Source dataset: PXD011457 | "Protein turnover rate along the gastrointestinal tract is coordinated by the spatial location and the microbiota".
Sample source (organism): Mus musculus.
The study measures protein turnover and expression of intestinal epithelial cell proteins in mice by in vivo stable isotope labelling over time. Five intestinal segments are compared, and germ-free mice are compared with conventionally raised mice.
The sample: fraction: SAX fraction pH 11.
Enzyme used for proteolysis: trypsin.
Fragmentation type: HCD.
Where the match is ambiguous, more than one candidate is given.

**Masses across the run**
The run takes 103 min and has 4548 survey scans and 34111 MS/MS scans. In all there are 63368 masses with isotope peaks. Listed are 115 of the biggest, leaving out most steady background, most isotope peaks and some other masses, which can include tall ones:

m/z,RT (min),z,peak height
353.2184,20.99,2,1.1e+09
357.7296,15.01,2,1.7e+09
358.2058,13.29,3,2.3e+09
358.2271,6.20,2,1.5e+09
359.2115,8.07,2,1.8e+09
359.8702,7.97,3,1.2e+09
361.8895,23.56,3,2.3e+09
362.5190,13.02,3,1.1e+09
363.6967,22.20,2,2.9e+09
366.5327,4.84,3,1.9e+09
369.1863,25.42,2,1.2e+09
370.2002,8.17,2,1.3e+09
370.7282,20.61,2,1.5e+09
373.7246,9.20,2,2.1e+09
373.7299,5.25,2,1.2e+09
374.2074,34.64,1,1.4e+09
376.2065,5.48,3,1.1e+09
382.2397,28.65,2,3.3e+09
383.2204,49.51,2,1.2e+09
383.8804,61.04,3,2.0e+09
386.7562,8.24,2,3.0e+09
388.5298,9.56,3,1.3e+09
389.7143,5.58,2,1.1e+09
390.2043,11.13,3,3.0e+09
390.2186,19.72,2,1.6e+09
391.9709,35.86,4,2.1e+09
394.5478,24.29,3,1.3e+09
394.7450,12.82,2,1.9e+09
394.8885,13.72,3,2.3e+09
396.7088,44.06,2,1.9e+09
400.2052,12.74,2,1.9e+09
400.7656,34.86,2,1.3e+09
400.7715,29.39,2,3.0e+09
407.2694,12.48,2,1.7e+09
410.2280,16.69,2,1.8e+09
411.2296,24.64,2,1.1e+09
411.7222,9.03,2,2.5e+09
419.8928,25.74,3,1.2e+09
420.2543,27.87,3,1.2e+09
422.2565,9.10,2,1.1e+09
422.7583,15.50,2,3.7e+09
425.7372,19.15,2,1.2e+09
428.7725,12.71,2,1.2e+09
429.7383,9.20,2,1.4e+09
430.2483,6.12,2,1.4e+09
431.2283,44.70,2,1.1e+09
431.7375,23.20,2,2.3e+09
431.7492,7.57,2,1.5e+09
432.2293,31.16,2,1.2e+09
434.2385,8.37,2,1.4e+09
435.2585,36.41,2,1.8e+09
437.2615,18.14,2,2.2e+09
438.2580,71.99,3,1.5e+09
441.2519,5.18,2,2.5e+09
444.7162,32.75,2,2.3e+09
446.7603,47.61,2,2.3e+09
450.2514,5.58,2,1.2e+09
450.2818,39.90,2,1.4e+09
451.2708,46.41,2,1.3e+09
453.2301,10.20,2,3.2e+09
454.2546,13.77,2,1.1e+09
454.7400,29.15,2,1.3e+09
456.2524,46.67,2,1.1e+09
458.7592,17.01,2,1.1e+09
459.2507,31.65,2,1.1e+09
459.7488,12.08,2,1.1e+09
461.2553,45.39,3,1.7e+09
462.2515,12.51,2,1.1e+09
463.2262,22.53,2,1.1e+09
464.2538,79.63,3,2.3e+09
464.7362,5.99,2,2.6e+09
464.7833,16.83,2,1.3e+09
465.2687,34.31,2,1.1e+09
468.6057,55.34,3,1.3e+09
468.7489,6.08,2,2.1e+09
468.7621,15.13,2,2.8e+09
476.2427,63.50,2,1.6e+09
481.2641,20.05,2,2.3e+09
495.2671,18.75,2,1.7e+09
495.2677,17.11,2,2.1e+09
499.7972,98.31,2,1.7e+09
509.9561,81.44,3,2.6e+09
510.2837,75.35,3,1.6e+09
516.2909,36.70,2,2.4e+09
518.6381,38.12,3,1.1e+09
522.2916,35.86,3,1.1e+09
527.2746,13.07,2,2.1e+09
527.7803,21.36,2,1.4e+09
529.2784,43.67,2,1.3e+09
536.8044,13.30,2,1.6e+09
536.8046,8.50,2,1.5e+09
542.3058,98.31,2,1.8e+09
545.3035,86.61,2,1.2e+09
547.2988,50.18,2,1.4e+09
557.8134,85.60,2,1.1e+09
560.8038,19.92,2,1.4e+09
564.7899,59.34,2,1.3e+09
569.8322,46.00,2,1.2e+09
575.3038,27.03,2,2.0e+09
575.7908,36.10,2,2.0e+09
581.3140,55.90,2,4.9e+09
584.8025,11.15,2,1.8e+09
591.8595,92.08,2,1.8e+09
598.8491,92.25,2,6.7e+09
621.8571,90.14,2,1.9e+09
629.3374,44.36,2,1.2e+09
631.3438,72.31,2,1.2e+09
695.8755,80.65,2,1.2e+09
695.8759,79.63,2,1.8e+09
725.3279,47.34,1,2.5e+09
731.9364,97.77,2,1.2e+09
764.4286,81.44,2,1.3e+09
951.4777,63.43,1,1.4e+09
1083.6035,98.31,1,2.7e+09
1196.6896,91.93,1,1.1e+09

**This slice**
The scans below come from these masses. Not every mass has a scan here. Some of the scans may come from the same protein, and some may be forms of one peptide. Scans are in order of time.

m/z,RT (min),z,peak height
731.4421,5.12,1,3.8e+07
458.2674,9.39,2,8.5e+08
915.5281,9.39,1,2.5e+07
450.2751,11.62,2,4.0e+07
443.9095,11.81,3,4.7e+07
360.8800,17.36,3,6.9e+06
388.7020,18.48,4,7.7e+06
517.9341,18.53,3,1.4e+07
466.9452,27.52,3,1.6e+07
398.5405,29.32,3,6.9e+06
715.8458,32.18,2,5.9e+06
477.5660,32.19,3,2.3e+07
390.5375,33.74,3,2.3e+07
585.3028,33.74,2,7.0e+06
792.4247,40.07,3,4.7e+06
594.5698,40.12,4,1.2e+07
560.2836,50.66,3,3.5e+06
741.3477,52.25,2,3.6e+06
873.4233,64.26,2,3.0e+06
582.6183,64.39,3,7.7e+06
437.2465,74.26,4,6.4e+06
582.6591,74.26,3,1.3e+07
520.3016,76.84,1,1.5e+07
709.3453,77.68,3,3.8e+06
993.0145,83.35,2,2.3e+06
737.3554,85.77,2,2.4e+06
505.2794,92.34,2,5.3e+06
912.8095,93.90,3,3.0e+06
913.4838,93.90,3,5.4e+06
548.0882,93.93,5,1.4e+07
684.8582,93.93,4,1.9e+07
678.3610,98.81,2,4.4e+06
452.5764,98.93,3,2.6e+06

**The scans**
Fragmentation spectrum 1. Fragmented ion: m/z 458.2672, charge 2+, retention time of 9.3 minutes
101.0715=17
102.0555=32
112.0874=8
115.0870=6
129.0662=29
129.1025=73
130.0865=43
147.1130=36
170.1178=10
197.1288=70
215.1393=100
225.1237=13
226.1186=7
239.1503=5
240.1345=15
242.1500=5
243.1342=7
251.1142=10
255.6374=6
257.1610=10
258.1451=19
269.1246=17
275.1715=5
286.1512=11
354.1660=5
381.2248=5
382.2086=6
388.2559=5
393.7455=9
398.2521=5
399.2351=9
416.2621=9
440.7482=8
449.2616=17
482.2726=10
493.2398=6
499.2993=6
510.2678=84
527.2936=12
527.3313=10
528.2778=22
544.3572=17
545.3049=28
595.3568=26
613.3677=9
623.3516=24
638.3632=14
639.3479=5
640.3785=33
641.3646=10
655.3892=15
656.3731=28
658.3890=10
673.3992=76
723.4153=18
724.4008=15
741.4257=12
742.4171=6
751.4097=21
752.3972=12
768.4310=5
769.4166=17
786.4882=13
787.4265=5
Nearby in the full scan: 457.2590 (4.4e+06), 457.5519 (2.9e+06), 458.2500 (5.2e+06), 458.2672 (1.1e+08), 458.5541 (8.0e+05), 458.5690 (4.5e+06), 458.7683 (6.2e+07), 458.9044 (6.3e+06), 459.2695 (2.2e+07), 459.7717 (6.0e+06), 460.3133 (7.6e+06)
Explained peaks:
y1 147.1130
y2 275.1715
y3 388.2559
y4 544.3572
y5 673.3992
y6 786.4882
y6++ 393.7455
b2 243.1342
b4 528.2778
b5 641.3646
b6 769.4166
y1-H2O 129.1025
y1-NH3 130.0865
y2-H2O 257.1610
y2-NH3 258.1451
y4-NH3 527.3313
y5-H2O 655.3892
y5-NH3 656.3731
b2-H2O 225.1237
b3-H2O 354.1660
b4-H2O 510.2678
b4-H2O++ 255.6374
b5-H2O 623.3516
b6-H2O 751.4097
b6-NH3 752.3972
a1 102.0555
a2 215.1393
a5 613.3677
a6 741.4257
prec-H2O++ 449.2616
int(LQ) 242.1500
int(ER) 286.1512
int(IER-H2O) 381.2248
int(RLQ) 398.2521
int(IER) 399.2351
int(ERLQ) 527.2936
imm. Q 101.0715
imm. R-NH3 112.0874
Peptide: EIERLQK (prob. 98%)

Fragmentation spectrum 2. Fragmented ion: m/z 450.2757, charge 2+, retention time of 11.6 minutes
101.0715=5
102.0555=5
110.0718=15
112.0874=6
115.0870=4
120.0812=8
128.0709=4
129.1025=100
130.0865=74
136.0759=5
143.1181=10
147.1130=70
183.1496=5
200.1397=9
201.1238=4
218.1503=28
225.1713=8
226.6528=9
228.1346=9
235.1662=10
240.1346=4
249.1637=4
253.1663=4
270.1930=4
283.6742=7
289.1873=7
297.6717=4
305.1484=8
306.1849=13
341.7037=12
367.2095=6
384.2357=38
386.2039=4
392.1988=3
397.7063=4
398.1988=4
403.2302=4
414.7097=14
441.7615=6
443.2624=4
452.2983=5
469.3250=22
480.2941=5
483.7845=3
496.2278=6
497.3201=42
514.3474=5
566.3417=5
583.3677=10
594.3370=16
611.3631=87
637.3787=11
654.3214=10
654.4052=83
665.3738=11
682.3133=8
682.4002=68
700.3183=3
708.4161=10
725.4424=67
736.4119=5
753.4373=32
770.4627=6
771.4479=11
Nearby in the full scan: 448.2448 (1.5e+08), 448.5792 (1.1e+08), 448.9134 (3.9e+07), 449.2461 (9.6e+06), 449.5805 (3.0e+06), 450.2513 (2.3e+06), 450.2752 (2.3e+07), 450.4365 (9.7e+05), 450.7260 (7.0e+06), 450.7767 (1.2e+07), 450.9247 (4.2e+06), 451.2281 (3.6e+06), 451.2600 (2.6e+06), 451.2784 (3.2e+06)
Explained peaks:
y1 147.1130
y2 218.1503
y3 289.1873
y4 403.2302
b2 270.1930
b3 384.2357
b4 497.3201
b4++ 249.1637
b5 611.3631
b5++ 306.1849
b6 682.4002
b6++ 341.7037
b7 753.4373
y1-H2O 129.1025
y1-NH3 130.0865
y2-H2O 200.1397
y2-NH3 201.1238
y4-NH3 386.2039
b2-NH3 253.1663
b3-NH3 367.2095
b4-NH3 480.2941
b5-NH3 594.3370
b5-NH3++ 297.6717
b6-NH3 665.3738
b7-NH3 736.4119
a4 469.3250
a5 583.3677
a6 654.4052
a7 725.4424
prec-NH3++ 441.7615
int(LN) 228.1346
imm. R-NH3 112.0874
Peptide: RLNINAAK (prob. 99%)

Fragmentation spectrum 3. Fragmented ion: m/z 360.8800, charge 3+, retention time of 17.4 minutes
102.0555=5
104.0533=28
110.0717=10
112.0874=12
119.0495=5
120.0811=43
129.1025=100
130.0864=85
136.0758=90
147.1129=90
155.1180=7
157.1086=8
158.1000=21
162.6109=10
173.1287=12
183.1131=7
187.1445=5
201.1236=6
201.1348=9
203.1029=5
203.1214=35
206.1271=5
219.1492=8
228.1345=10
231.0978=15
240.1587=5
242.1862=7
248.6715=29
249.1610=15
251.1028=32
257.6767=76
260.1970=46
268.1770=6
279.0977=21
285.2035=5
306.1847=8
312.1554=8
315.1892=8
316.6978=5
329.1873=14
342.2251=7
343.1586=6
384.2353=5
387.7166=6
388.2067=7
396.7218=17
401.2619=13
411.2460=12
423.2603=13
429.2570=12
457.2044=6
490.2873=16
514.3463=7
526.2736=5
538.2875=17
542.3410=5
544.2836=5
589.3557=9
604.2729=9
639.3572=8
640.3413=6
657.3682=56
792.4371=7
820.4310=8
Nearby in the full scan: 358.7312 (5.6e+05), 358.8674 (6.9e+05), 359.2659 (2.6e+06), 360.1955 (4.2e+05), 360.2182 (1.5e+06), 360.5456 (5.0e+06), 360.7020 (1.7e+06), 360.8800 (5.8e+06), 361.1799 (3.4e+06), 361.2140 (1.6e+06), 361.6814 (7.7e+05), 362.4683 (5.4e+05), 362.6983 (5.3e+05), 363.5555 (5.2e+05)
Explained peaks:
y1 147.1129
y2 260.1970
y3 423.2603
y4 538.2875
b2 285.2035
b3 342.2251
b4 429.2570
b5 542.3410
b6 657.3682
b6++ 329.1873
b7 820.4310
y1-H2O 129.1025
y1-NH3 130.0864
y2-H2O 242.1862
b2-NH3 268.1770
b3-H2O++ 162.6109
b4-H2O 411.2460
b4-H2O++ 206.1271
b6-H2O 639.3572
b6-NH3 640.3413
a4 401.2619
a5 514.3463
a7 792.4371
int(SL-CO) 173.1287
int(SL-H2O) 183.1131
int(SL) 201.1236
int(DY-CO) 251.1028
int(DY) 279.0977
imm. R-NH3 112.0874
imm. Y 136.0758
Peptide: RKGSLDYLK via the M+1 peak (prob. 99%)

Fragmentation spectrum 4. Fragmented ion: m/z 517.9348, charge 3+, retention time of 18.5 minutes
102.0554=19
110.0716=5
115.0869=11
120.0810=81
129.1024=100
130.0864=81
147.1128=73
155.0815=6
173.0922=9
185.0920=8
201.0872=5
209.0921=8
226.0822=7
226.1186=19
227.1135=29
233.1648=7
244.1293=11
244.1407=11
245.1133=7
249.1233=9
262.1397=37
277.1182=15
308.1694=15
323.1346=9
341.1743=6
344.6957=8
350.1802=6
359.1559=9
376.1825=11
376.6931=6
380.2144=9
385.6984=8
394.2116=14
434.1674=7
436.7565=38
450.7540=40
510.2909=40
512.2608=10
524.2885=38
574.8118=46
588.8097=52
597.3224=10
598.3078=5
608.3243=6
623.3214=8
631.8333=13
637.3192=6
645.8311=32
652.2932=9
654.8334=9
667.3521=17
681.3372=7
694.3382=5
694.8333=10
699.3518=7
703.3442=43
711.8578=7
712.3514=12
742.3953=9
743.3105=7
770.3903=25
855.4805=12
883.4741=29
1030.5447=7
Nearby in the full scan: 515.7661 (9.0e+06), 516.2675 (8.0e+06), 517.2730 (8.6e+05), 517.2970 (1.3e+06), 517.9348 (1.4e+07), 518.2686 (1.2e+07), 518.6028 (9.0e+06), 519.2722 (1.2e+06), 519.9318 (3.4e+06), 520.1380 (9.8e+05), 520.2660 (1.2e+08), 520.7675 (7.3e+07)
Explained peaks:
y1 147.1128
y2 262.1397
y3 376.1825
y5 652.2932
y12++ 654.8334
b2 244.1407
b6++ 308.1694
b8++ 394.2116
b9++ 450.7540
b10++ 524.2885
b11++ 588.8097
b12++ 645.8311
b13++ 703.3442
y1-H2O 129.1024
y1-NH3 130.0864
y2-H2O 244.1293
y2-NH3 245.1133
y3-NH3 359.1559
b2-NH3 227.1135
b6-H2O 597.3224
b6-NH3 598.3078
b7-NH3 699.3518
b7-NH3++ 350.1802
b8-NH3 770.3903
b8-NH3++ 385.6984
b9-NH3 883.4741
b10-NH3 1030.5447
b12-NH3++ 637.3192
b13-H2O++ 694.3382
b13-NH3++ 694.8333
prec-NH3+++ 512.2608
int(TA-H2O) 155.0815
int(TA) 173.0922
int(FE-CO) 249.1233
int(FE) 277.1182
imm. E 102.0554
imm. F 120.0810
Peptide: SRGGTRTALFENDK (prob. 99%)

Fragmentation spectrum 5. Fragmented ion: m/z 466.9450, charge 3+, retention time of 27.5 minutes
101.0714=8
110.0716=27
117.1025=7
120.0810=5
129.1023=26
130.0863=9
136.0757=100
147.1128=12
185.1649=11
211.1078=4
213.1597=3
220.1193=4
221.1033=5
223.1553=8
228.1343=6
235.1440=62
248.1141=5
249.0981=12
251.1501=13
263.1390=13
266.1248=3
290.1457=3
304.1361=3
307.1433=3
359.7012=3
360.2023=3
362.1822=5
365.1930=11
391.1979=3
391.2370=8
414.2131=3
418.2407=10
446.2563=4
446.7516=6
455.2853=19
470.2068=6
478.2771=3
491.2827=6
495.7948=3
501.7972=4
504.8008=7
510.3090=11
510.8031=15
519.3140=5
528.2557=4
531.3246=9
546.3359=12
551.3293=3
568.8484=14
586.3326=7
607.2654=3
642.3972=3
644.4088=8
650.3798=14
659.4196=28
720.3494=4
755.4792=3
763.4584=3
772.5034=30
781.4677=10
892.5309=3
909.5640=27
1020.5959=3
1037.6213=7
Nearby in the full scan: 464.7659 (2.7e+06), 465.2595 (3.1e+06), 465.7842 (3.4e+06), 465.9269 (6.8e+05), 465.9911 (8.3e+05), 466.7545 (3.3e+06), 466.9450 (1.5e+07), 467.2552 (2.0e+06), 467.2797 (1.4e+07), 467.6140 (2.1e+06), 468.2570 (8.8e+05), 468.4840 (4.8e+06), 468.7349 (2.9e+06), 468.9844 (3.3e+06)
Explained peaks:
y1 147.1128
y3 418.2407
y4 546.3359
y5 659.4196
y6 772.5034
y7 909.5640
y7++ 455.2853
y8 1037.6213
y8++ 519.3140
y9++ 568.8484
y10++ 650.3798
b2 263.1390
y1-H2O 129.1023
y1-NH3 130.0863
y5-NH3 642.3972
y6-NH3 755.4792
y7-NH3 892.5309
y8-NH3 1020.5959
y8-H2O++ 510.3090
y8-NH3++ 510.8031
a2 235.1440
int(HL-CO) 223.1553
int(VQ) 228.1343
int(HL) 251.1501
int(QH) 266.1248
int(VQH) 365.1930
int(YVQ) 391.1979
int(VQHL) 478.2771
int(YVQH) 528.2557
imm. Q 101.0714
imm. H 110.0716
imm. Y 136.0757
Peptide: VYVQHLLKRDK (prob. 99%)

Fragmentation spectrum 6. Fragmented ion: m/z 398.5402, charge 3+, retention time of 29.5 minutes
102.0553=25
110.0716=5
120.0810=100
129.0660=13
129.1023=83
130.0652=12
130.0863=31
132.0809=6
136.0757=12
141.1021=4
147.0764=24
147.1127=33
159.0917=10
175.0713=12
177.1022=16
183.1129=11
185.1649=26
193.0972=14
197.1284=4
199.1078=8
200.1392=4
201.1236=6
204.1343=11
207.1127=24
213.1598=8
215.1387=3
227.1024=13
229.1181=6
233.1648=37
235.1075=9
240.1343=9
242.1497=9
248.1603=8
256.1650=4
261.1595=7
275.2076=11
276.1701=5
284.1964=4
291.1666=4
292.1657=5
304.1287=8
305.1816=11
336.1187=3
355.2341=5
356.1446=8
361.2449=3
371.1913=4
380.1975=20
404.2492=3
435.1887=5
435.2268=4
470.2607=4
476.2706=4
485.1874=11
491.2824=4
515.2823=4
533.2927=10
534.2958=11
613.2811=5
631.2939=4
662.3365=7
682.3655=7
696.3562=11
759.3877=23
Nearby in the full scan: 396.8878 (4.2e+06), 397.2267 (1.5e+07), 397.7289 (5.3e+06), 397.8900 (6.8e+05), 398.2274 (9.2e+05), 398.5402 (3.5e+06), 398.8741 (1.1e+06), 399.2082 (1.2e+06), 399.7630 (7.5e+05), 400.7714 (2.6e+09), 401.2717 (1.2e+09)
Explained peaks:
y1 147.1127
y2 275.2076
y3 404.2492
y4 533.2927
y5 662.3365
y6 759.3877
y6++ 380.1975
b2 175.0713
b4 435.2268
y1-H2O 129.1023
y1-NH3 130.0863
y4-H2O 515.2823
y6-H2O++ 371.1913
b3-H2O 304.1287
a2 147.0764
int(PEE) 356.1446
int(PEEE) 485.1874
int(PEEEK) 613.2811
imm. E 102.0553
imm. F 120.0810
Peptide: SSFLPEEEKK (prob. 99%)

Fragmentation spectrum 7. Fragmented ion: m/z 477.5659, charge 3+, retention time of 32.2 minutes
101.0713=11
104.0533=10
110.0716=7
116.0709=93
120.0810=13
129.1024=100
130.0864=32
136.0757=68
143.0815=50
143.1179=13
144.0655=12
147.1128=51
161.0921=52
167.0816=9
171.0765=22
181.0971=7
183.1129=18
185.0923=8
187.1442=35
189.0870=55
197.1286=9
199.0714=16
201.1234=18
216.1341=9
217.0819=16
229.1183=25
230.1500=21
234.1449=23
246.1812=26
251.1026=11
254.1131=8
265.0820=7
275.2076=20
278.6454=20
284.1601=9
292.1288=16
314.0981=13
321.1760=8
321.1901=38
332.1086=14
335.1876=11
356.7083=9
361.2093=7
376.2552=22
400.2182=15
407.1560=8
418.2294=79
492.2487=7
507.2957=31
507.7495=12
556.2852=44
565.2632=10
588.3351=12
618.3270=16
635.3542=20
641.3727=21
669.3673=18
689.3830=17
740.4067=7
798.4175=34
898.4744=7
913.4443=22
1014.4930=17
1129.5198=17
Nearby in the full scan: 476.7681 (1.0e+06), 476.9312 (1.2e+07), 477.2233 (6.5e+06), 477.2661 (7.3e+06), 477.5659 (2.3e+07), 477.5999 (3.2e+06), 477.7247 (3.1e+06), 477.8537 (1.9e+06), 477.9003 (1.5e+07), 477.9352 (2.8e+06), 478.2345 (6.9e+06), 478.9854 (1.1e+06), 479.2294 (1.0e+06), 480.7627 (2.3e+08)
Explained peaks:
y1 147.1128
y2 275.2076
y3 376.2552
y4 507.2957
y5 635.3542
y6 798.4175
y7 913.4443
y8 1014.4930
y8++ 507.7495
y9 1129.5198
y9++ 565.2632
b2 189.0870
y1-H2O 129.1024
y1-NH3 130.0864
y5-NH3 618.3270
b2-H2O 171.0765
b3-H2O 284.1601
a2 161.0921
int(DTD-H2O) 314.0981
int(DTD) 332.1086
int(DYQ) 407.1560
imm. Q 101.0713
imm. M 104.0533
imm. Y 136.0757
Peptide: STLDTDYQMTKK (prob. 99%)

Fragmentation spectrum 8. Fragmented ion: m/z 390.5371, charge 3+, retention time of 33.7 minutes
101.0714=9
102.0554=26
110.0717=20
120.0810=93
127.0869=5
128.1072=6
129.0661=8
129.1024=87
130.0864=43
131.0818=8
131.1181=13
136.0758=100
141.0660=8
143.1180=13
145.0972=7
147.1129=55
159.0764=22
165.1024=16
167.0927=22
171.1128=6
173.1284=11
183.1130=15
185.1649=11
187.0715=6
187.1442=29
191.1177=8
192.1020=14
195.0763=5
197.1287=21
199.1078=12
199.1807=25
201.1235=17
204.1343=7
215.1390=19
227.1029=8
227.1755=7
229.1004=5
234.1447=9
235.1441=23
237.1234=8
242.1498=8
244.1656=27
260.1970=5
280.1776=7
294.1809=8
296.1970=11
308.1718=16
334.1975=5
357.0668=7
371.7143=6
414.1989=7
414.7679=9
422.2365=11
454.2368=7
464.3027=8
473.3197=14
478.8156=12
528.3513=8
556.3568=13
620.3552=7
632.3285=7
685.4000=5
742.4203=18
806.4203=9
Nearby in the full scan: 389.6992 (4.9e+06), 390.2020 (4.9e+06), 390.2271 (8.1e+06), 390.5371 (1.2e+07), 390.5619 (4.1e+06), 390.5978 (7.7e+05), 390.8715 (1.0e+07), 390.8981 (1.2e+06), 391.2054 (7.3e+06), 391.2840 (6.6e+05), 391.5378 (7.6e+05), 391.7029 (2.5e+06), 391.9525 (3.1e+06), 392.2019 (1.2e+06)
Explained peaks:
y1 147.1129
y2 260.1970
y4 473.3197
y5 620.3552
y7 806.4203
y8++ 454.2368
y1-H2O 129.1024
y1-NH3 130.0864
y5-CH4SO 556.3568
y6-CH4SO 685.4000
y7-CH4SO 742.4203
y8-CH4SO++ 422.2365
a2 235.1441
imm. E 102.0554
imm. Y 136.0758
Peptide: VYTGEM[+15.9949]GRLK (prob. 99%)

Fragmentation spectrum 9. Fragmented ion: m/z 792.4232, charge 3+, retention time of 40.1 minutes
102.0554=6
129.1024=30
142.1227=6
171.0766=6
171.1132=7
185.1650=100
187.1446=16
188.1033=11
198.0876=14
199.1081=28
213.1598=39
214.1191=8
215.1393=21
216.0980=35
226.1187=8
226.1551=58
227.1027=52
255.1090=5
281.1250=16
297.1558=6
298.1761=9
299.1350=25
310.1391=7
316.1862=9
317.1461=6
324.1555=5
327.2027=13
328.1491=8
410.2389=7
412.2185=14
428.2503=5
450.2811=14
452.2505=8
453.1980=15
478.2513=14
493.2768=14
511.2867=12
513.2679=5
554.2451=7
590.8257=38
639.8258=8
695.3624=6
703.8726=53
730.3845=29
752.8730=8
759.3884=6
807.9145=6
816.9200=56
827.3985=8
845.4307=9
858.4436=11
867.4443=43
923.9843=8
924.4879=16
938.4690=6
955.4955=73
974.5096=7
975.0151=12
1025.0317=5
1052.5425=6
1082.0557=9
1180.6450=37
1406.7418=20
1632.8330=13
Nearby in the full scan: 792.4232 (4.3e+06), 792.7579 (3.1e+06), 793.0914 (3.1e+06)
Explained peaks:
y6 730.3845
y7 858.4436
y8 955.4955
y8++ 478.2513
y10 1180.6450
y10++ 590.8257
y12 1406.7418
y12++ 703.8726
y14 1632.8330
y14++ 816.9200
y15++ 867.4443
y16++ 923.9843
y17++ 974.5096
y18++ 1025.0317
y19++ 1082.0557
b2 213.1598
b3 327.2027
b4 428.2503
y1-H2O 129.1024
y8-NH3 938.4690
y12-NH3++ 695.3624
y13-H2O++ 759.3884
y14-H2O++ 807.9145
b4-H2O 410.2389
b5-H2O 511.2867
a2 185.1650
int(TP-CO) 171.1132
int(TI-CO) 187.1446
int(NT-CO) 188.1033
int(NT-H2O) 198.0876
int(TP) 199.1081
int(VN) 214.1191
int(TI) 215.1393
int(NT) 216.0980
int(PQ) 226.1187
int(PK) 226.1551
int(PE) 227.1027
int(PNS-H2O) 281.1250
int(TTI-H2O) 298.1761
int(PNS) 299.1350
int(TPE-H2O) 310.1391
int(TTI) 316.1862
int(NTT) 317.1461
int(PEP) 324.1555
int(TPE) 328.1491
int(PEPK) 452.2505
int(PEPE) 453.1980
imm. E 102.0554
y16++ isotope 924.4879
y17++ isotope 975.0151
Peptide: LVNTTITPEPEPKPQPNSREK (prob. 99%)

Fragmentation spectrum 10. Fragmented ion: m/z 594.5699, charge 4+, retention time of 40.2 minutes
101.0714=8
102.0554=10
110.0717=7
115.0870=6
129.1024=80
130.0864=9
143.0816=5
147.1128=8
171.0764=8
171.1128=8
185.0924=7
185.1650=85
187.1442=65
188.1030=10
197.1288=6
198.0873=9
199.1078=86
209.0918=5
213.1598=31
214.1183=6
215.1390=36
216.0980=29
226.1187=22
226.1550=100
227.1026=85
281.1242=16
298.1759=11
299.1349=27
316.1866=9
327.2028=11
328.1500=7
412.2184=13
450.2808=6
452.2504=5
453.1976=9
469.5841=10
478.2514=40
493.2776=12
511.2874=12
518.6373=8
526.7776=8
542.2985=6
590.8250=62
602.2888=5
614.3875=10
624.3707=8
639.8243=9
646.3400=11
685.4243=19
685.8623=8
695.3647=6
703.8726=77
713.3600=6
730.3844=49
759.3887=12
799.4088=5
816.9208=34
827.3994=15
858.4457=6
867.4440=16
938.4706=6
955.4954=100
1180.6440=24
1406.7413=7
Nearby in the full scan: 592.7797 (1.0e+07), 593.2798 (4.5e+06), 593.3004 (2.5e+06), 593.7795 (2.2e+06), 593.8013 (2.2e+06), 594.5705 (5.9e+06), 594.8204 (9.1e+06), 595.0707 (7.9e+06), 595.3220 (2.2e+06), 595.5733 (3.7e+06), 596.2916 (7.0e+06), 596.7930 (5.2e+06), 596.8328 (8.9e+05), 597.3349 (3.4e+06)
The same neutral mass as scan 9, at another charge and at about the same time. Shared peaks include scan 9's y8, y8++, y10, y10++, y12, y12++, y14++ and y15++.
Explained peaks:
y1 147.1128
y6 730.3844
y7 858.4457
y8 955.4954
y8++ 478.2514
y9++ 542.2985
y10 1180.6440
y10++ 590.8250
y12 1406.7413
y12++ 703.8726
y12+++ 469.5841
y14++ 816.9208
y15++ 867.4440
b2 213.1598
b3 327.2028
y1-H2O 129.1024
y1-NH3 130.0864
y6-NH3 713.3600
y8-NH3 938.4706
y11-H2O++ 646.3400
y12-NH3++ 695.3647
y13-H2O++ 759.3887
b5-H2O 511.2874
b6-H2O 624.3707
a2 185.1650
int(TP-CO) 171.1128
int(TI-CO) 187.1442
int(NT-CO) 188.1030
int(TI-H2O) 197.1288
int(NT-H2O) 198.0873
int(TP) 199.1078
int(PE-H2O) 209.0918
int(VN) 214.1183
int(TI) 215.1390
int(NT) 216.0980
int(PQ) 226.1187
int(PK) 226.1550
int(PE) 227.1026
int(PNS-H2O) 281.1242
int(TTI-H2O) 298.1759
int(PNS) 299.1349
int(TTI) 316.1866
int(TPE) 328.1500
int(PEPK) 452.2504
int(PEPE) 453.1976
imm. Q 101.0714
imm. E 102.0554
Peptide: LVNTTITPEPEPKPQPNSREK (prob. 99%)

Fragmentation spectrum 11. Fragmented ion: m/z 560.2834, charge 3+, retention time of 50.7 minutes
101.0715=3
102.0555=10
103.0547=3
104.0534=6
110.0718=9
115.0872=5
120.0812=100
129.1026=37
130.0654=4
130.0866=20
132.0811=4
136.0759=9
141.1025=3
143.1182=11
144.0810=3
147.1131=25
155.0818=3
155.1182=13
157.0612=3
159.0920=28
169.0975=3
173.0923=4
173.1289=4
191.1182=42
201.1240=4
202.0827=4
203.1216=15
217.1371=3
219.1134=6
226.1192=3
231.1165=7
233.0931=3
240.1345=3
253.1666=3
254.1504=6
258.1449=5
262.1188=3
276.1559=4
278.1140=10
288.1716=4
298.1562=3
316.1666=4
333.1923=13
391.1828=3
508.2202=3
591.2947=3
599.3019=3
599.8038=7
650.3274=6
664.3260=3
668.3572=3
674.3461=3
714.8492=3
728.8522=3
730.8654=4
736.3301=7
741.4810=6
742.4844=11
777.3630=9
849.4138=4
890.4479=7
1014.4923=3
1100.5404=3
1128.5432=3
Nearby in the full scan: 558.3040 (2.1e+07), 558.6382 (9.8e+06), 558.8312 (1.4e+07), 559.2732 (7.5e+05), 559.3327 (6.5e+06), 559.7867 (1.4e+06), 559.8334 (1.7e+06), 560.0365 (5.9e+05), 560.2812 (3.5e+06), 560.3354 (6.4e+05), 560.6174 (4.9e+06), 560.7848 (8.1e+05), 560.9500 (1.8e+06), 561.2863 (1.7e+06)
Explained peaks:
y1 147.1131
y2 333.1923
y12++ 730.8654
b2 219.1134
y1-H2O 129.1026
y1-NH3 130.0866
y2-NH3 316.1666
a2 191.1182
int(TA-H2O) 155.0818
int(TA) 173.0923
int(NS) 202.0827
int(FN) 262.1188
imm. Q 101.0715
imm. E 102.0555
imm. F 120.0812
imm. W 159.0920
Peptide: AFNSNNEQRTALWK (prob. 60%) / anything else (prob. 40%)
Likely interfering peptide: VMIGESIDEK, 2+, precursor 560.78. Ions: b2 231.1165, y2 276.1559, y3 391.1828, y5 591.2947, y7 777.3630, y8 890.4479

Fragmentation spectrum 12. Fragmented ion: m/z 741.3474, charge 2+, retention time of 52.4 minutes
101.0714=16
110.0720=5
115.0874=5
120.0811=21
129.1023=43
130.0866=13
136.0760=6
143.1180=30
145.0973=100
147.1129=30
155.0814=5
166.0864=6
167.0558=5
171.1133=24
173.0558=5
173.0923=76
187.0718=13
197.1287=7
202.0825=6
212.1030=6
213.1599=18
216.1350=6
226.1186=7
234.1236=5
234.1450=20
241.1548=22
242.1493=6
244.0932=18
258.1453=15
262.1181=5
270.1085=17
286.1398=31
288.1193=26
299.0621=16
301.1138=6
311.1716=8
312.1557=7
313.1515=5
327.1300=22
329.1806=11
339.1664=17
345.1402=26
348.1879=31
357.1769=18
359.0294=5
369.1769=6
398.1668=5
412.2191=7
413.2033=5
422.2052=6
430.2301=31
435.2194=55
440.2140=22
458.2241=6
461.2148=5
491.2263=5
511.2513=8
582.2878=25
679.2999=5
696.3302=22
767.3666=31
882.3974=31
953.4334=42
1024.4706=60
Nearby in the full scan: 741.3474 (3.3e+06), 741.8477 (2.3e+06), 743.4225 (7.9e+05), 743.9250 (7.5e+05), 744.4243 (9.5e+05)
Explained peaks:
y1 147.1129
y2 234.1450
y3 348.1879
y4 435.2194
y5 582.2878
y6 696.3302
y7 767.3666
y8 882.3974
y9 953.4334
y10 1024.4706
b2 173.0923
b3 288.1193
b4 345.1402
b5 458.2241
y1-H2O 129.1023
y1-NH3 130.0866
y2-H2O 216.1350
y6-NH3 679.2999
b2-H2O 155.0814
b3-H2O 270.1085
b4-H2O 327.1300
b5-H2O 440.2140
b6-H2O 511.2513
a2 145.0973
a5 430.2301
int(GL-CO) 143.1180
int(GL) 171.1133
int(N[+0.9840]G) 173.0558
int(AN[+0.9840]) 187.0718
int(SN) 202.0825
int(NF-CO) 234.1236
int(GLA) 242.1493
int(AN[+0.9840]G) 244.0932
int(NF) 262.1181
int(N[+0.9840]GL) 286.1398
int(DAN) 301.1138
int(AN[+0.9840]GL) 357.1769
imm. F 120.0811
Peptide: TAN[+0.9840]GLAADANFSNSK (prob. 99%)

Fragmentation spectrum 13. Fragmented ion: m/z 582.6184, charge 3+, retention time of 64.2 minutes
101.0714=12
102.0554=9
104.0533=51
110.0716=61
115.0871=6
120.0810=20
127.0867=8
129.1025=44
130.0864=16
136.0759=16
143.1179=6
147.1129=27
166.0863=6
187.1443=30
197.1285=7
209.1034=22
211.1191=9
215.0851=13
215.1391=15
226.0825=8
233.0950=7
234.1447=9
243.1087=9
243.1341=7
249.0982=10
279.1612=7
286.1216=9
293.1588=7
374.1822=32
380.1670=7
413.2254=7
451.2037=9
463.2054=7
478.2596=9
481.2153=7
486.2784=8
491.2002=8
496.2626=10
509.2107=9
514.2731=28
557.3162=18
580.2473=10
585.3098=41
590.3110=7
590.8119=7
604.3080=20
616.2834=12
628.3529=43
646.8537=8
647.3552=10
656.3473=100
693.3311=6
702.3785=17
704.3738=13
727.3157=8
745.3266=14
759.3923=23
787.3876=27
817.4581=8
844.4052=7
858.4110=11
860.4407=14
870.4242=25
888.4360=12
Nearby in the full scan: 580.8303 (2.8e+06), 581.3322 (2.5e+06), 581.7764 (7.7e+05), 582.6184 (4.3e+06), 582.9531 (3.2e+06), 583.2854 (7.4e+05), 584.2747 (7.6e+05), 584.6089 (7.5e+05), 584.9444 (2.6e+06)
Explained peaks:
y1 166.0863
y3 374.1822
y5 616.2834
y6 745.3266
y7 858.4110
b4 413.2254
b5 514.2731
b6 585.3098
b6++ 293.1588
b7 656.3473
b8 787.3876
b9 888.4360
y4-NH3++ 243.1087
y6-H2O 727.3157
b2-NH3 211.1191
b5-H2O 496.2626
b9-H2O 870.4242
a5 486.2784
a6 557.3162
a7 628.3529
a8 759.3923
a9 860.4407
int(TL-CO) 187.1443
int(TL-H2O) 197.1285
int(HA) 209.1034
int(MT-H2O) 215.0851
int(TL) 215.1391
int(MT) 233.0950
int(LE) 243.1341
int(NQH) 380.1670
int(NQHA) 451.2037
int(ENQH) 509.2107
imm. Q 101.0714
imm. E 102.0554
imm. M 104.0533
imm. H 110.0716
imm. F 120.0810
Peptide: ARANTAAMTLENQHAF (prob. 99%)

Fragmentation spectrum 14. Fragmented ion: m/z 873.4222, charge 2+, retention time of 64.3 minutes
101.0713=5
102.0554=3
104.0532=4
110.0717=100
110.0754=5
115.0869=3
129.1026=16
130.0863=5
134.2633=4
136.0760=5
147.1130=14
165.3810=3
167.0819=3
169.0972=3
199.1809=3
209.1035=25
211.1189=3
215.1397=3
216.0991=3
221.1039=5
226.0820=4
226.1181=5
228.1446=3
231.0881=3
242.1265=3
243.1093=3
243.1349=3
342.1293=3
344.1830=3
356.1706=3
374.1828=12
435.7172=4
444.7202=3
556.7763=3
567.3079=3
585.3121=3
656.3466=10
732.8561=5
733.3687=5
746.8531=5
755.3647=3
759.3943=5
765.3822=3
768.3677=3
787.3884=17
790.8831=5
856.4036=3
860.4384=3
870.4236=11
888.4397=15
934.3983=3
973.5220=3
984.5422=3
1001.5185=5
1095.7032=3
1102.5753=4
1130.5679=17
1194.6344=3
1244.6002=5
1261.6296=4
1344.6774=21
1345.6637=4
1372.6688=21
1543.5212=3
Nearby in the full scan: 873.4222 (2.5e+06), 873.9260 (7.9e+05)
The same neutral mass as scan 13, at another charge and at about the same time. Shared peaks include scan 13's b6, b7, b8, b9 and y3.
Explained peaks:
y3 374.1828
b2 228.1446
b6 585.3121
b7 656.3466
b8 787.3884
b9 888.4397
b9++ 444.7202
b10 1001.5185
b11 1130.5679
b12 1244.6002
b13 1372.6688
b14++ 755.3647
b15++ 790.8831
y3-H2O 356.1706
b2-NH3 211.1189
b6-H2O 567.3079
b9-H2O 870.4236
b9-H2O++ 435.7172
b11-H2O++ 556.7763
b14-NH3++ 746.8531
a8 759.3943
a9 860.4384
a10 973.5220
a13 1344.6774
int(HA) 209.1035
int(TL) 215.1397
int(NT) 216.0991
int(NQ) 243.1093
int(LE) 243.1349
int(TLE) 344.1830
imm. Q 101.0713
imm. E 102.0554
imm. M 104.0532
imm. H 110.0717
Peptide: ARANTAAMTLENQHAF (prob. 99%)

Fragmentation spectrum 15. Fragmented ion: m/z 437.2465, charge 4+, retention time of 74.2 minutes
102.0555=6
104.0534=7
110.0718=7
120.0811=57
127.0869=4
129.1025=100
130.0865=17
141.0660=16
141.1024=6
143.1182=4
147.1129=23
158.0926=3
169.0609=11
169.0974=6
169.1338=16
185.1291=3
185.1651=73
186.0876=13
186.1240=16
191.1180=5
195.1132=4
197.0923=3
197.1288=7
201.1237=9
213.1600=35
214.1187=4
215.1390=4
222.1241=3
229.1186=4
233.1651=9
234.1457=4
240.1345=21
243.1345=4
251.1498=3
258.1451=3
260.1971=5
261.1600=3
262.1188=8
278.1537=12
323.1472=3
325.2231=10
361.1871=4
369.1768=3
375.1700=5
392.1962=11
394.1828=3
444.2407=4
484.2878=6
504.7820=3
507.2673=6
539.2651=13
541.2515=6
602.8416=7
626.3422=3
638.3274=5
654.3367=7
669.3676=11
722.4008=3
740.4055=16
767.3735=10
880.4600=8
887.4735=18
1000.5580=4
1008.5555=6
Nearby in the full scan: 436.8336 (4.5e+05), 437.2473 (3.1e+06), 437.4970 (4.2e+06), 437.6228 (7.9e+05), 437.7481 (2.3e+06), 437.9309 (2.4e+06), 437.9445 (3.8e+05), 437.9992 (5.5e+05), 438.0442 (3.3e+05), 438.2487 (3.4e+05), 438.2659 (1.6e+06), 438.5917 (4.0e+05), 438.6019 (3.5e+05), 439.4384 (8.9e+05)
Explained peaks:
y1 147.1129
y2 278.1537
y3 392.1962
y4 539.2651
y5 638.3274
y6 767.3735
y7 880.4600
y8 1008.5555
y8++ 504.7820
y10++ 602.8416
b2 186.0876
y1-H2O 129.1025
y1-NH3 130.0865
y3-NH3 375.1700
y12-H2O++ 722.4008
b2-NH3 169.0609
a2 158.0926
int(KPV) 325.2231
int(VFN) 361.1871
imm. E 102.0555
imm. M 104.0534
imm. F 120.0811
Peptide: ANVEKPVKLEVFNMK (prob. 99%)

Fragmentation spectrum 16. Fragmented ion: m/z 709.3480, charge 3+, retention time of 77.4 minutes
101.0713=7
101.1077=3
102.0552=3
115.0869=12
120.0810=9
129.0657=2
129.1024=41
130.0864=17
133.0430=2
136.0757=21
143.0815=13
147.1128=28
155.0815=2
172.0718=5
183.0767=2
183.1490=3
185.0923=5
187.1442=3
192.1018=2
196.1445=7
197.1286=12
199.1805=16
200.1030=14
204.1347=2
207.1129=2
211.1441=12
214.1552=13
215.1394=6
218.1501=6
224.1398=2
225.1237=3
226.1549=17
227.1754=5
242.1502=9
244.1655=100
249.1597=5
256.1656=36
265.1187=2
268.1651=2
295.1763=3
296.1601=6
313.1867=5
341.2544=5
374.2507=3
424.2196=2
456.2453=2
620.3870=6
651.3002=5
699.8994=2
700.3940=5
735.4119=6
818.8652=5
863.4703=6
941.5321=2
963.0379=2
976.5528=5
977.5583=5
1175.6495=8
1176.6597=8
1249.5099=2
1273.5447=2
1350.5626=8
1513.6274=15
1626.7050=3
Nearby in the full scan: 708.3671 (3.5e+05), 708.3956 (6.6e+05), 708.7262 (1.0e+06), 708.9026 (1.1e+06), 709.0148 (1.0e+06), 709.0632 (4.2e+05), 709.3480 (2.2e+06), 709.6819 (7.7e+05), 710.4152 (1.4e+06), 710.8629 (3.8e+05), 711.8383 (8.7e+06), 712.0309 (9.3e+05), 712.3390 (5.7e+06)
Explained peaks:
y1 147.1128
y2 244.1655
y4 456.2453
b2 143.0815
b3 256.1656
y1-H2O 129.1024
y1-NH3 130.0864
y2-H2O 226.1549
a2 115.0869
int(LI-CO) 199.1805
int(LI) 227.1754
int(YT) 265.1187
imm. Q 101.0713
imm. K 101.1077
imm. C(cam) 133.0430
imm. Y 136.0757
Peptide: AALIYTC[+57.0215]TVC[+57.0215]RTQMPDPK via the M+1 peak (prob. 75%) / anything else (prob. 25%)

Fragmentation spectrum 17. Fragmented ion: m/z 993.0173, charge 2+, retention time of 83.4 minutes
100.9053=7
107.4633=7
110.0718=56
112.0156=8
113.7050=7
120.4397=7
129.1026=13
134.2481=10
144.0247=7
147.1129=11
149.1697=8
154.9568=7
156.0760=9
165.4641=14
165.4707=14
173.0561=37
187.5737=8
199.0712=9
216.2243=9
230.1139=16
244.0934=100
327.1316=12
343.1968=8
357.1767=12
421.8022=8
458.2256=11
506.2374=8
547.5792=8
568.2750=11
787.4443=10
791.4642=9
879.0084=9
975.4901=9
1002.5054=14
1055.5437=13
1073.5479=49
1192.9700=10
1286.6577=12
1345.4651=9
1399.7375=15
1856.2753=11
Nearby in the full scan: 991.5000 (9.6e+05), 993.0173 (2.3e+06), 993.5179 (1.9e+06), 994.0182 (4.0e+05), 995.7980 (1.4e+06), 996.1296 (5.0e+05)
Explained peaks:
y1 147.1129
y8 1002.5054
y9 1073.5479
y11 1286.6577
y12 1399.7375
b2 173.0561
b3 244.0934
b4 357.1767
b5 458.2256
y1-H2O 129.1026
y9-H2O 1055.5437
b6-H2O 568.2750
int(TQ) 230.1139
int(LTQ) 343.1968
imm. H 110.0718
Peptide: DGALTQLNVAFSREQAHK (prob. 99%)

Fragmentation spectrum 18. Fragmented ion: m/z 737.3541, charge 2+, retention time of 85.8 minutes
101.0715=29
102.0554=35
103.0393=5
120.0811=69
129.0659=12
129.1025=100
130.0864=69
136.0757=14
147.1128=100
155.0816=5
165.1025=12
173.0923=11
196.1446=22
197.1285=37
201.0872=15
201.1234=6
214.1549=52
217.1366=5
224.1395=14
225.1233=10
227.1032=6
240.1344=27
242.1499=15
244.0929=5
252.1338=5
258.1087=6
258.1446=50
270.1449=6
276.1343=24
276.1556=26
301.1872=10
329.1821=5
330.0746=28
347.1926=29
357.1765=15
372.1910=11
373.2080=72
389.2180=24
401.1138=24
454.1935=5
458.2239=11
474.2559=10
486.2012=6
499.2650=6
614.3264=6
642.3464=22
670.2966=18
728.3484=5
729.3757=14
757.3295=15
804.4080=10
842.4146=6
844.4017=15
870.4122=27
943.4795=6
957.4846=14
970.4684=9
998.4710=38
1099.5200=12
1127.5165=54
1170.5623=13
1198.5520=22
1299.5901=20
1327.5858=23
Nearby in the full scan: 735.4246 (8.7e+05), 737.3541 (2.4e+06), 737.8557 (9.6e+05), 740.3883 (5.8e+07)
Explained peaks:
y1 147.1128
y2 276.1556
y3 347.1926
y7 804.4080
b3 330.0746
b4 401.1138
b6 670.2966
b7 757.3295
b8 870.4122
b9 998.4710
b10 1127.5165
b11 1198.5520
b12 1327.5858
y1-H2O 129.1025
y1-NH3 130.0864
y2-H2O 258.1446
y3-H2O 329.1821
y4-H2O 458.2239
y8-NH3 943.4795
a8 842.4146
a10 1099.5200
a11 1170.5623
prec-H2O++ 728.3484
int(EA-CO) 173.0923
int(EA) 201.0872
int(SL) 201.1234
int(LQ-CO) 214.1549
int(LQ) 242.1499
int(QE) 258.1087
imm. Q 101.0715
imm. E 102.0554
Peptide: C[+39.9949]GEAIRSLQEAEK (prob. 70%) / anything else (prob. 30%)

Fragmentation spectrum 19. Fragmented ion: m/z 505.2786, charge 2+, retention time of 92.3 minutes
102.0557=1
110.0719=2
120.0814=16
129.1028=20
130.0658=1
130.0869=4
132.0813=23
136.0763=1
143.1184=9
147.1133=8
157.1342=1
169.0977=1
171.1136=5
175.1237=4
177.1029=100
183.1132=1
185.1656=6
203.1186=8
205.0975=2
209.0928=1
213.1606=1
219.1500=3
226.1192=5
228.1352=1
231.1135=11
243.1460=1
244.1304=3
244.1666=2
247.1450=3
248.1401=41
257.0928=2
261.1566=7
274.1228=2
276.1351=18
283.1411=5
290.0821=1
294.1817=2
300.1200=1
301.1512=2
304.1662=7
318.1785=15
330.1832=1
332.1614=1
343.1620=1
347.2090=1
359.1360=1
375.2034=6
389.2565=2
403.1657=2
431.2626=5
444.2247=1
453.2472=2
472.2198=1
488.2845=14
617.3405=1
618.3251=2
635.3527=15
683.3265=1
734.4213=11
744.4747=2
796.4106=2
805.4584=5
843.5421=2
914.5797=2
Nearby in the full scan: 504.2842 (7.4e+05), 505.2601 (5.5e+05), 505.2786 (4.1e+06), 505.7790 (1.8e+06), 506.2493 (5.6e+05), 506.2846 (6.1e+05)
Explained peaks:
y1 147.1133
y2 261.1566
y3 318.1785
y4 431.2626
y5 488.2845
y6 635.3527
y7 734.4213
y8 805.4584
b1 205.0975
b2 276.1351
b3 375.2034
y1-H2O 129.1028
y1-NH3 130.0869
y2-H2O 243.1460
y2-NH3 244.1304
y3-NH3 301.1512
y6-NH3 618.3251
a1 177.1029
a2 248.1401
a3 347.2090
int(AV-CO) 143.1184
int(AV) 171.1136
int(VF-CO) 219.1500
int(GLG) 228.1352
int(VF) 247.1450
int(VFG) 304.1662
imm. F 120.0814
Peptide: [+57.0215]-FAVFGLGNK (prob. 90%)

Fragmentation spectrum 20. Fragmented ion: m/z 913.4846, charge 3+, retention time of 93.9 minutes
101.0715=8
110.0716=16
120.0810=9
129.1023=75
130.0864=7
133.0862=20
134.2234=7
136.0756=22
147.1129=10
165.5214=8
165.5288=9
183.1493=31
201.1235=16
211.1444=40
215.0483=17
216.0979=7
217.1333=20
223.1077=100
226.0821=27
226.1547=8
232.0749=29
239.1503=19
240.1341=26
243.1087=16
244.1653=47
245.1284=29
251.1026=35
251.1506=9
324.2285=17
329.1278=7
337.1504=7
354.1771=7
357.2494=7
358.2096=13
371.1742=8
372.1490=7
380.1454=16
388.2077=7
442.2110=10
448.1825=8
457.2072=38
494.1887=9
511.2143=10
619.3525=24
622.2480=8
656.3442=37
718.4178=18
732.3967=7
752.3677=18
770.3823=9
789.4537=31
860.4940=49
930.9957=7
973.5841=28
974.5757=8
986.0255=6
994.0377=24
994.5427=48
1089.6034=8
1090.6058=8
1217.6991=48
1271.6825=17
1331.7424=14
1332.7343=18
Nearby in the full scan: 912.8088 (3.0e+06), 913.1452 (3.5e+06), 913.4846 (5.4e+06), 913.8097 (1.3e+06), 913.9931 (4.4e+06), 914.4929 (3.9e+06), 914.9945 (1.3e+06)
Explained peaks:
y1 147.1129
y5 619.3525
y6 718.4178
y7 789.4537
y8 860.4940
y9 973.5841
y11 1217.6991
y12 1331.7424
y18++ 994.0377
b2 251.1026
b3 380.1454
b4 494.1887
b5 622.2480
y1-H2O 129.1023
y1-NH3 130.0864
a2 223.1077
int(PFL) 358.2096
int(ENQ) 372.1490
int(PPFD) 457.2072
int(PPFDAK) 656.3442
imm. Q 101.0715
imm. F 120.0810
imm. Y 136.0756
y18++ isotope 994.5427
y12 isotope 1332.7343
Peptide: SYENQKPPFDAKNPFLAAVTTNRK via the M+2 peak (prob. 85%) / anything else (prob. 15%)

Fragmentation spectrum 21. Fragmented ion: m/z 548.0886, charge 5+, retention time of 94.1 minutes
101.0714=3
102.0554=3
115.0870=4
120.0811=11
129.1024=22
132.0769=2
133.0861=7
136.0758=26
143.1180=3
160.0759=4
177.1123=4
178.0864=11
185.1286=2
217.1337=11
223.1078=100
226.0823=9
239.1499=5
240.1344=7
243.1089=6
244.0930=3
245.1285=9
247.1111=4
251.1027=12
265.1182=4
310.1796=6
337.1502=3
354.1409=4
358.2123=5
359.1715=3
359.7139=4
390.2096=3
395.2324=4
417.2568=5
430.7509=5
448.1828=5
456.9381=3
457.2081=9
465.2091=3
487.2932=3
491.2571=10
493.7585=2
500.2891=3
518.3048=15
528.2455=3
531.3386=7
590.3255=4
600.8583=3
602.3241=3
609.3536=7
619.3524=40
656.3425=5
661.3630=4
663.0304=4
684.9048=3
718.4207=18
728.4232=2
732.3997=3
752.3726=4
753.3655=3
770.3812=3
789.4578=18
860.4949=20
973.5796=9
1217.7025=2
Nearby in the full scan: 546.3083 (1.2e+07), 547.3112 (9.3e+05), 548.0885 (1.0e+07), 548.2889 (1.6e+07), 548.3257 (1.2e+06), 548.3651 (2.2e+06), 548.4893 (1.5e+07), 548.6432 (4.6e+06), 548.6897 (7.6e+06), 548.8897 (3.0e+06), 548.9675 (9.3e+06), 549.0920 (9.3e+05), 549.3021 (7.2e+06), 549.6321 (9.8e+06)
Explained peaks:
y3 417.2568
y4 518.3048
y5 619.3524
y5++ 310.1796
y6 718.4207
y6++ 359.7139
y7 789.4578
y7++ 395.2324
y8 860.4949
y8++ 430.7509
y9 973.5796
y9++ 487.2932
y11 1217.7025
y11++ 609.3536
y18+++ 663.0304
b2 251.1027
y1-H2O 129.1024
y4-H2O 500.2891
y5-NH3 602.3241
a2 223.1078
int(LA) 185.1286
int(PF-CO) 217.1337
int(EN-H2O) 226.0823
int(NQ) 243.1089
int(EN) 244.0930
int(PF) 245.1285
int(PFL) 358.2123
int(NPF) 359.1715
int(PPFD) 457.2081
int(PPFDA) 528.2455
int(PPFDAK) 656.3425
imm. Q 101.0714
imm. E 102.0554
imm. F 120.0811
imm. Y 136.0758
Peptide: SYENQKPPFDAKNPFLAAVTTNRK (prob. 90%)

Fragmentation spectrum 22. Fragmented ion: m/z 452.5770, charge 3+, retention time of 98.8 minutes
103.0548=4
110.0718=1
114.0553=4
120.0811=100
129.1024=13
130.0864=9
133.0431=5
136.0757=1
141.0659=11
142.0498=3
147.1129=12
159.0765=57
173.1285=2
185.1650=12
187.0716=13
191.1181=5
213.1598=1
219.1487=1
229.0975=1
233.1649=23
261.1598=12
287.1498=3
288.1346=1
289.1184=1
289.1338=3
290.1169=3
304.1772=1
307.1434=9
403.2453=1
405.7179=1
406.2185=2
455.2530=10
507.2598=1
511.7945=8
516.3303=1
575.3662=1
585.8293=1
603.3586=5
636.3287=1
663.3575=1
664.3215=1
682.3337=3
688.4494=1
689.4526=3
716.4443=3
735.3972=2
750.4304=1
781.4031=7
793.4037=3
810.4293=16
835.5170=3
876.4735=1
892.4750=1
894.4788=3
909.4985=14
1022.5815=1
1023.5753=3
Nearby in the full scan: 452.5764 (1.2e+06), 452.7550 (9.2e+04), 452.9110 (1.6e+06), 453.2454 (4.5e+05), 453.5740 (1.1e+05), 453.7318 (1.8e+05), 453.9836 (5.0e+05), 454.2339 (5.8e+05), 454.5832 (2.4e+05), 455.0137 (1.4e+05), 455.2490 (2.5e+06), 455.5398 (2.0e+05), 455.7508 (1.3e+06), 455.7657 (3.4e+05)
Explained peaks:
y1 147.1129
y2 307.1434
y4 507.2598
y5 663.3575
y6 810.4293
y6++ 405.7179
y7 909.4985
y7++ 455.2530
y8 1022.5815
y8++ 511.7945
b2 187.0716
y1-H2O 129.1024
y1-NH3 130.0864
y2-H2O 289.1338
y2-NH3 290.1169
y6-NH3 793.4037
y7-NH3 892.4750
a2 159.0765
int(LV-CO) 185.1650
int(LV) 213.1598
int(FL-CO) 233.1649
int(FL) 261.1598
int(FR) 304.1772
int(VFR) 403.2453
int(LVFR) 516.3303
imm. F 120.0811
imm. C(cam) 133.0431
Peptide: DAFLVFRSLC[+57.0215]K (prob. 99%)

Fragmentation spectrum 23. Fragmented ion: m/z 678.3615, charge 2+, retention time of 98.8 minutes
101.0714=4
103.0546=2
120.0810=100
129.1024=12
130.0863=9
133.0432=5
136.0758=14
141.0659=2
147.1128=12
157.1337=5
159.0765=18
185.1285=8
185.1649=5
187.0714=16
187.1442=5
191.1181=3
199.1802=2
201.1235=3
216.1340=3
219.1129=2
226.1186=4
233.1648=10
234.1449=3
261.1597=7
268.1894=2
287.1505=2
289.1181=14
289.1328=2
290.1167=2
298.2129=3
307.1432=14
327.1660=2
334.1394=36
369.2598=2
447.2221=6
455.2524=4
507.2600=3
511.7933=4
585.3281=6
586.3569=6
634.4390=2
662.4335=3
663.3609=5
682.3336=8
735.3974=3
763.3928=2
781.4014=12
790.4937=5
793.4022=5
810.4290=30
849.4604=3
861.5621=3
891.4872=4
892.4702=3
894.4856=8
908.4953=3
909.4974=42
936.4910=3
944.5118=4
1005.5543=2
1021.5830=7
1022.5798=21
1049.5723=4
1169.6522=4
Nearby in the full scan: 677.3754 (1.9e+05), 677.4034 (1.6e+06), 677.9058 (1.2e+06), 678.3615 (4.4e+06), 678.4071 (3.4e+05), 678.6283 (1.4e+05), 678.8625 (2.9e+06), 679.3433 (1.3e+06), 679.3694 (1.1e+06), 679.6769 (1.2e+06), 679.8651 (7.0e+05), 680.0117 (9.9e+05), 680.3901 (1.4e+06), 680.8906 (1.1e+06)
Same neutral mass as scan 22, at another charge and at about the same time. Recurring here: scan 22's y2, y4, y5, y6, y7, y7++, y8 and y8++.
Explained peaks:
y1 147.1128
y2 307.1432
y4 507.2600
y5 663.3609
y6 810.4290
y7 909.4974
y7++ 455.2524
y8 1022.5798
y8++ 511.7933
y9 1169.6522
y9++ 585.3281
b2 187.0714
b3 334.1394
b4 447.2221
b7 849.4604
b8 936.4910
b9 1049.5723
y1-H2O 129.1024
y1-NH3 130.0863
y2-H2O 289.1328
y2-NH3 290.1167
y6-NH3 793.4022
y7-H2O 891.4872
y7-NH3 892.4702
y8-NH3 1005.5543
a2 159.0765
a8 908.4953
a9 1021.5830
int(AF-CO) 191.1181
int(SL) 201.1235
int(AF) 219.1129
int(FL-CO) 233.1648
int(FL) 261.1597
imm. F 120.0810
imm. C(cam) 133.0432
Peptide: DAFLVFRSLC[+57.0215]K (prob. 99%)

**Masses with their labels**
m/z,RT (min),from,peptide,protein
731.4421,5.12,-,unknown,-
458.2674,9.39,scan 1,EIERLQK,Luzp1 (or a close relative)
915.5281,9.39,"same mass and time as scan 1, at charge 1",EIERLQK,Luzp1 (or a close relative)
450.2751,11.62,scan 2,RLNINAAK,Ada
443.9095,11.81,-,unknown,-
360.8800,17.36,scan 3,RKGSLDYLK via the M+1 peak,Luzp1
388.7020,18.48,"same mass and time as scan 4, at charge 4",SRGGTRTALFENDK,Luzp1
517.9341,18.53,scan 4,SRGGTRTALFENDK,Luzp1
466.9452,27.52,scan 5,VYVQHLLKRDK,Por
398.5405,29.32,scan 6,SSFLPEEEKK,Ada
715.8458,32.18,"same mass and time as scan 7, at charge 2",STLDTDYQMTKK,Ada
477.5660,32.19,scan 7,STLDTDYQMTKK,Ada
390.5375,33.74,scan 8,VYTGEM[+15.9949]GRLK,Por
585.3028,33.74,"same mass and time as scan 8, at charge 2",VYTGEM[+15.9949]GRLK,Por
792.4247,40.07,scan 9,LVNTTITPEPEPKPQPNSREK,Luzp1
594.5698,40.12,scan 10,LVNTTITPEPEPKPQPNSREK,Luzp1
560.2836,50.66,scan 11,AFNSNNEQRTALWK (uncertain),"Arfgef1, if the peptide is right"
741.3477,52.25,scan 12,TAN[+0.9840]GLAADANFSNSK,Luzp1
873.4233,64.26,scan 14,ARANTAAMTLENQHAF,Mep1b
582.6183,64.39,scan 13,ARANTAAMTLENQHAF,Mep1b
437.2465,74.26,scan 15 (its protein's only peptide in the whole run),ANVEKPVKLEVFNMK,Gorasp1 (rests on one peptide)
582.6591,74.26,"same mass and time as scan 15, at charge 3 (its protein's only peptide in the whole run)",ANVEKPVKLEVFNMK,Gorasp1 (rests on one peptide)
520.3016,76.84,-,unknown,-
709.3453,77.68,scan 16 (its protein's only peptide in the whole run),AALIYTC[+57.0215]TVC[+57.0215]RTQMPDPK via the M+1 peak (uncertain),"Znf706, if the peptide is right (rests on one peptide)"
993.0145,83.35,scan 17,DGALTQLNVAFSREQAHK,Por
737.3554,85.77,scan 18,C[+39.9949]GEAIRSLQEAEK (uncertain),"Brox, if the peptide is right"
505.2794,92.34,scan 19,[+57.0215]-FAVFGLGNK,Por
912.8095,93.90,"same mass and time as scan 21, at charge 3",SYENQKPPFDAKNPFLAAVTTNRK,Por
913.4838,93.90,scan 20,SYENQKPPFDAKNPFLAAVTTNRK via the M+2 peak,Por
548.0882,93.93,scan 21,SYENQKPPFDAKNPFLAAVTTNRK,Por
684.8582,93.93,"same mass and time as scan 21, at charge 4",SYENQKPPFDAKNPFLAAVTTNRK,Por
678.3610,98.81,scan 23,DAFLVFRSLC[+57.0215]K,Arfgef1 (or a close relative)
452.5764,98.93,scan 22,DAFLVFRSLC[+57.0215]K,Arfgef1 (or a close relative)

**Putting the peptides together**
- Scans 1, 3, 4, 9, 10 and 12: 5 peptides of Leucine zipper protein 1 (Luzp1, Q8R4U7). These scans cover residues 109-115, 258-266, 585-599, 674-694 and 697-710 of its 1068 residues. 1 of the peptides could also come from a close relative.
- Scans 2, 6 and 7: 3 peptides of Adenosine deaminase (Ada, P03958). These scans cover residues 302-313 and 324-341 of its 352 residues.
- Scans 5, 8, 17, 19, 20 and 21: 5 peptides of NADPH--cytochrome P450 reductase (Por, P37040). These scans cover residues 168-176, 258-291 and 585-613 of its 678 residues.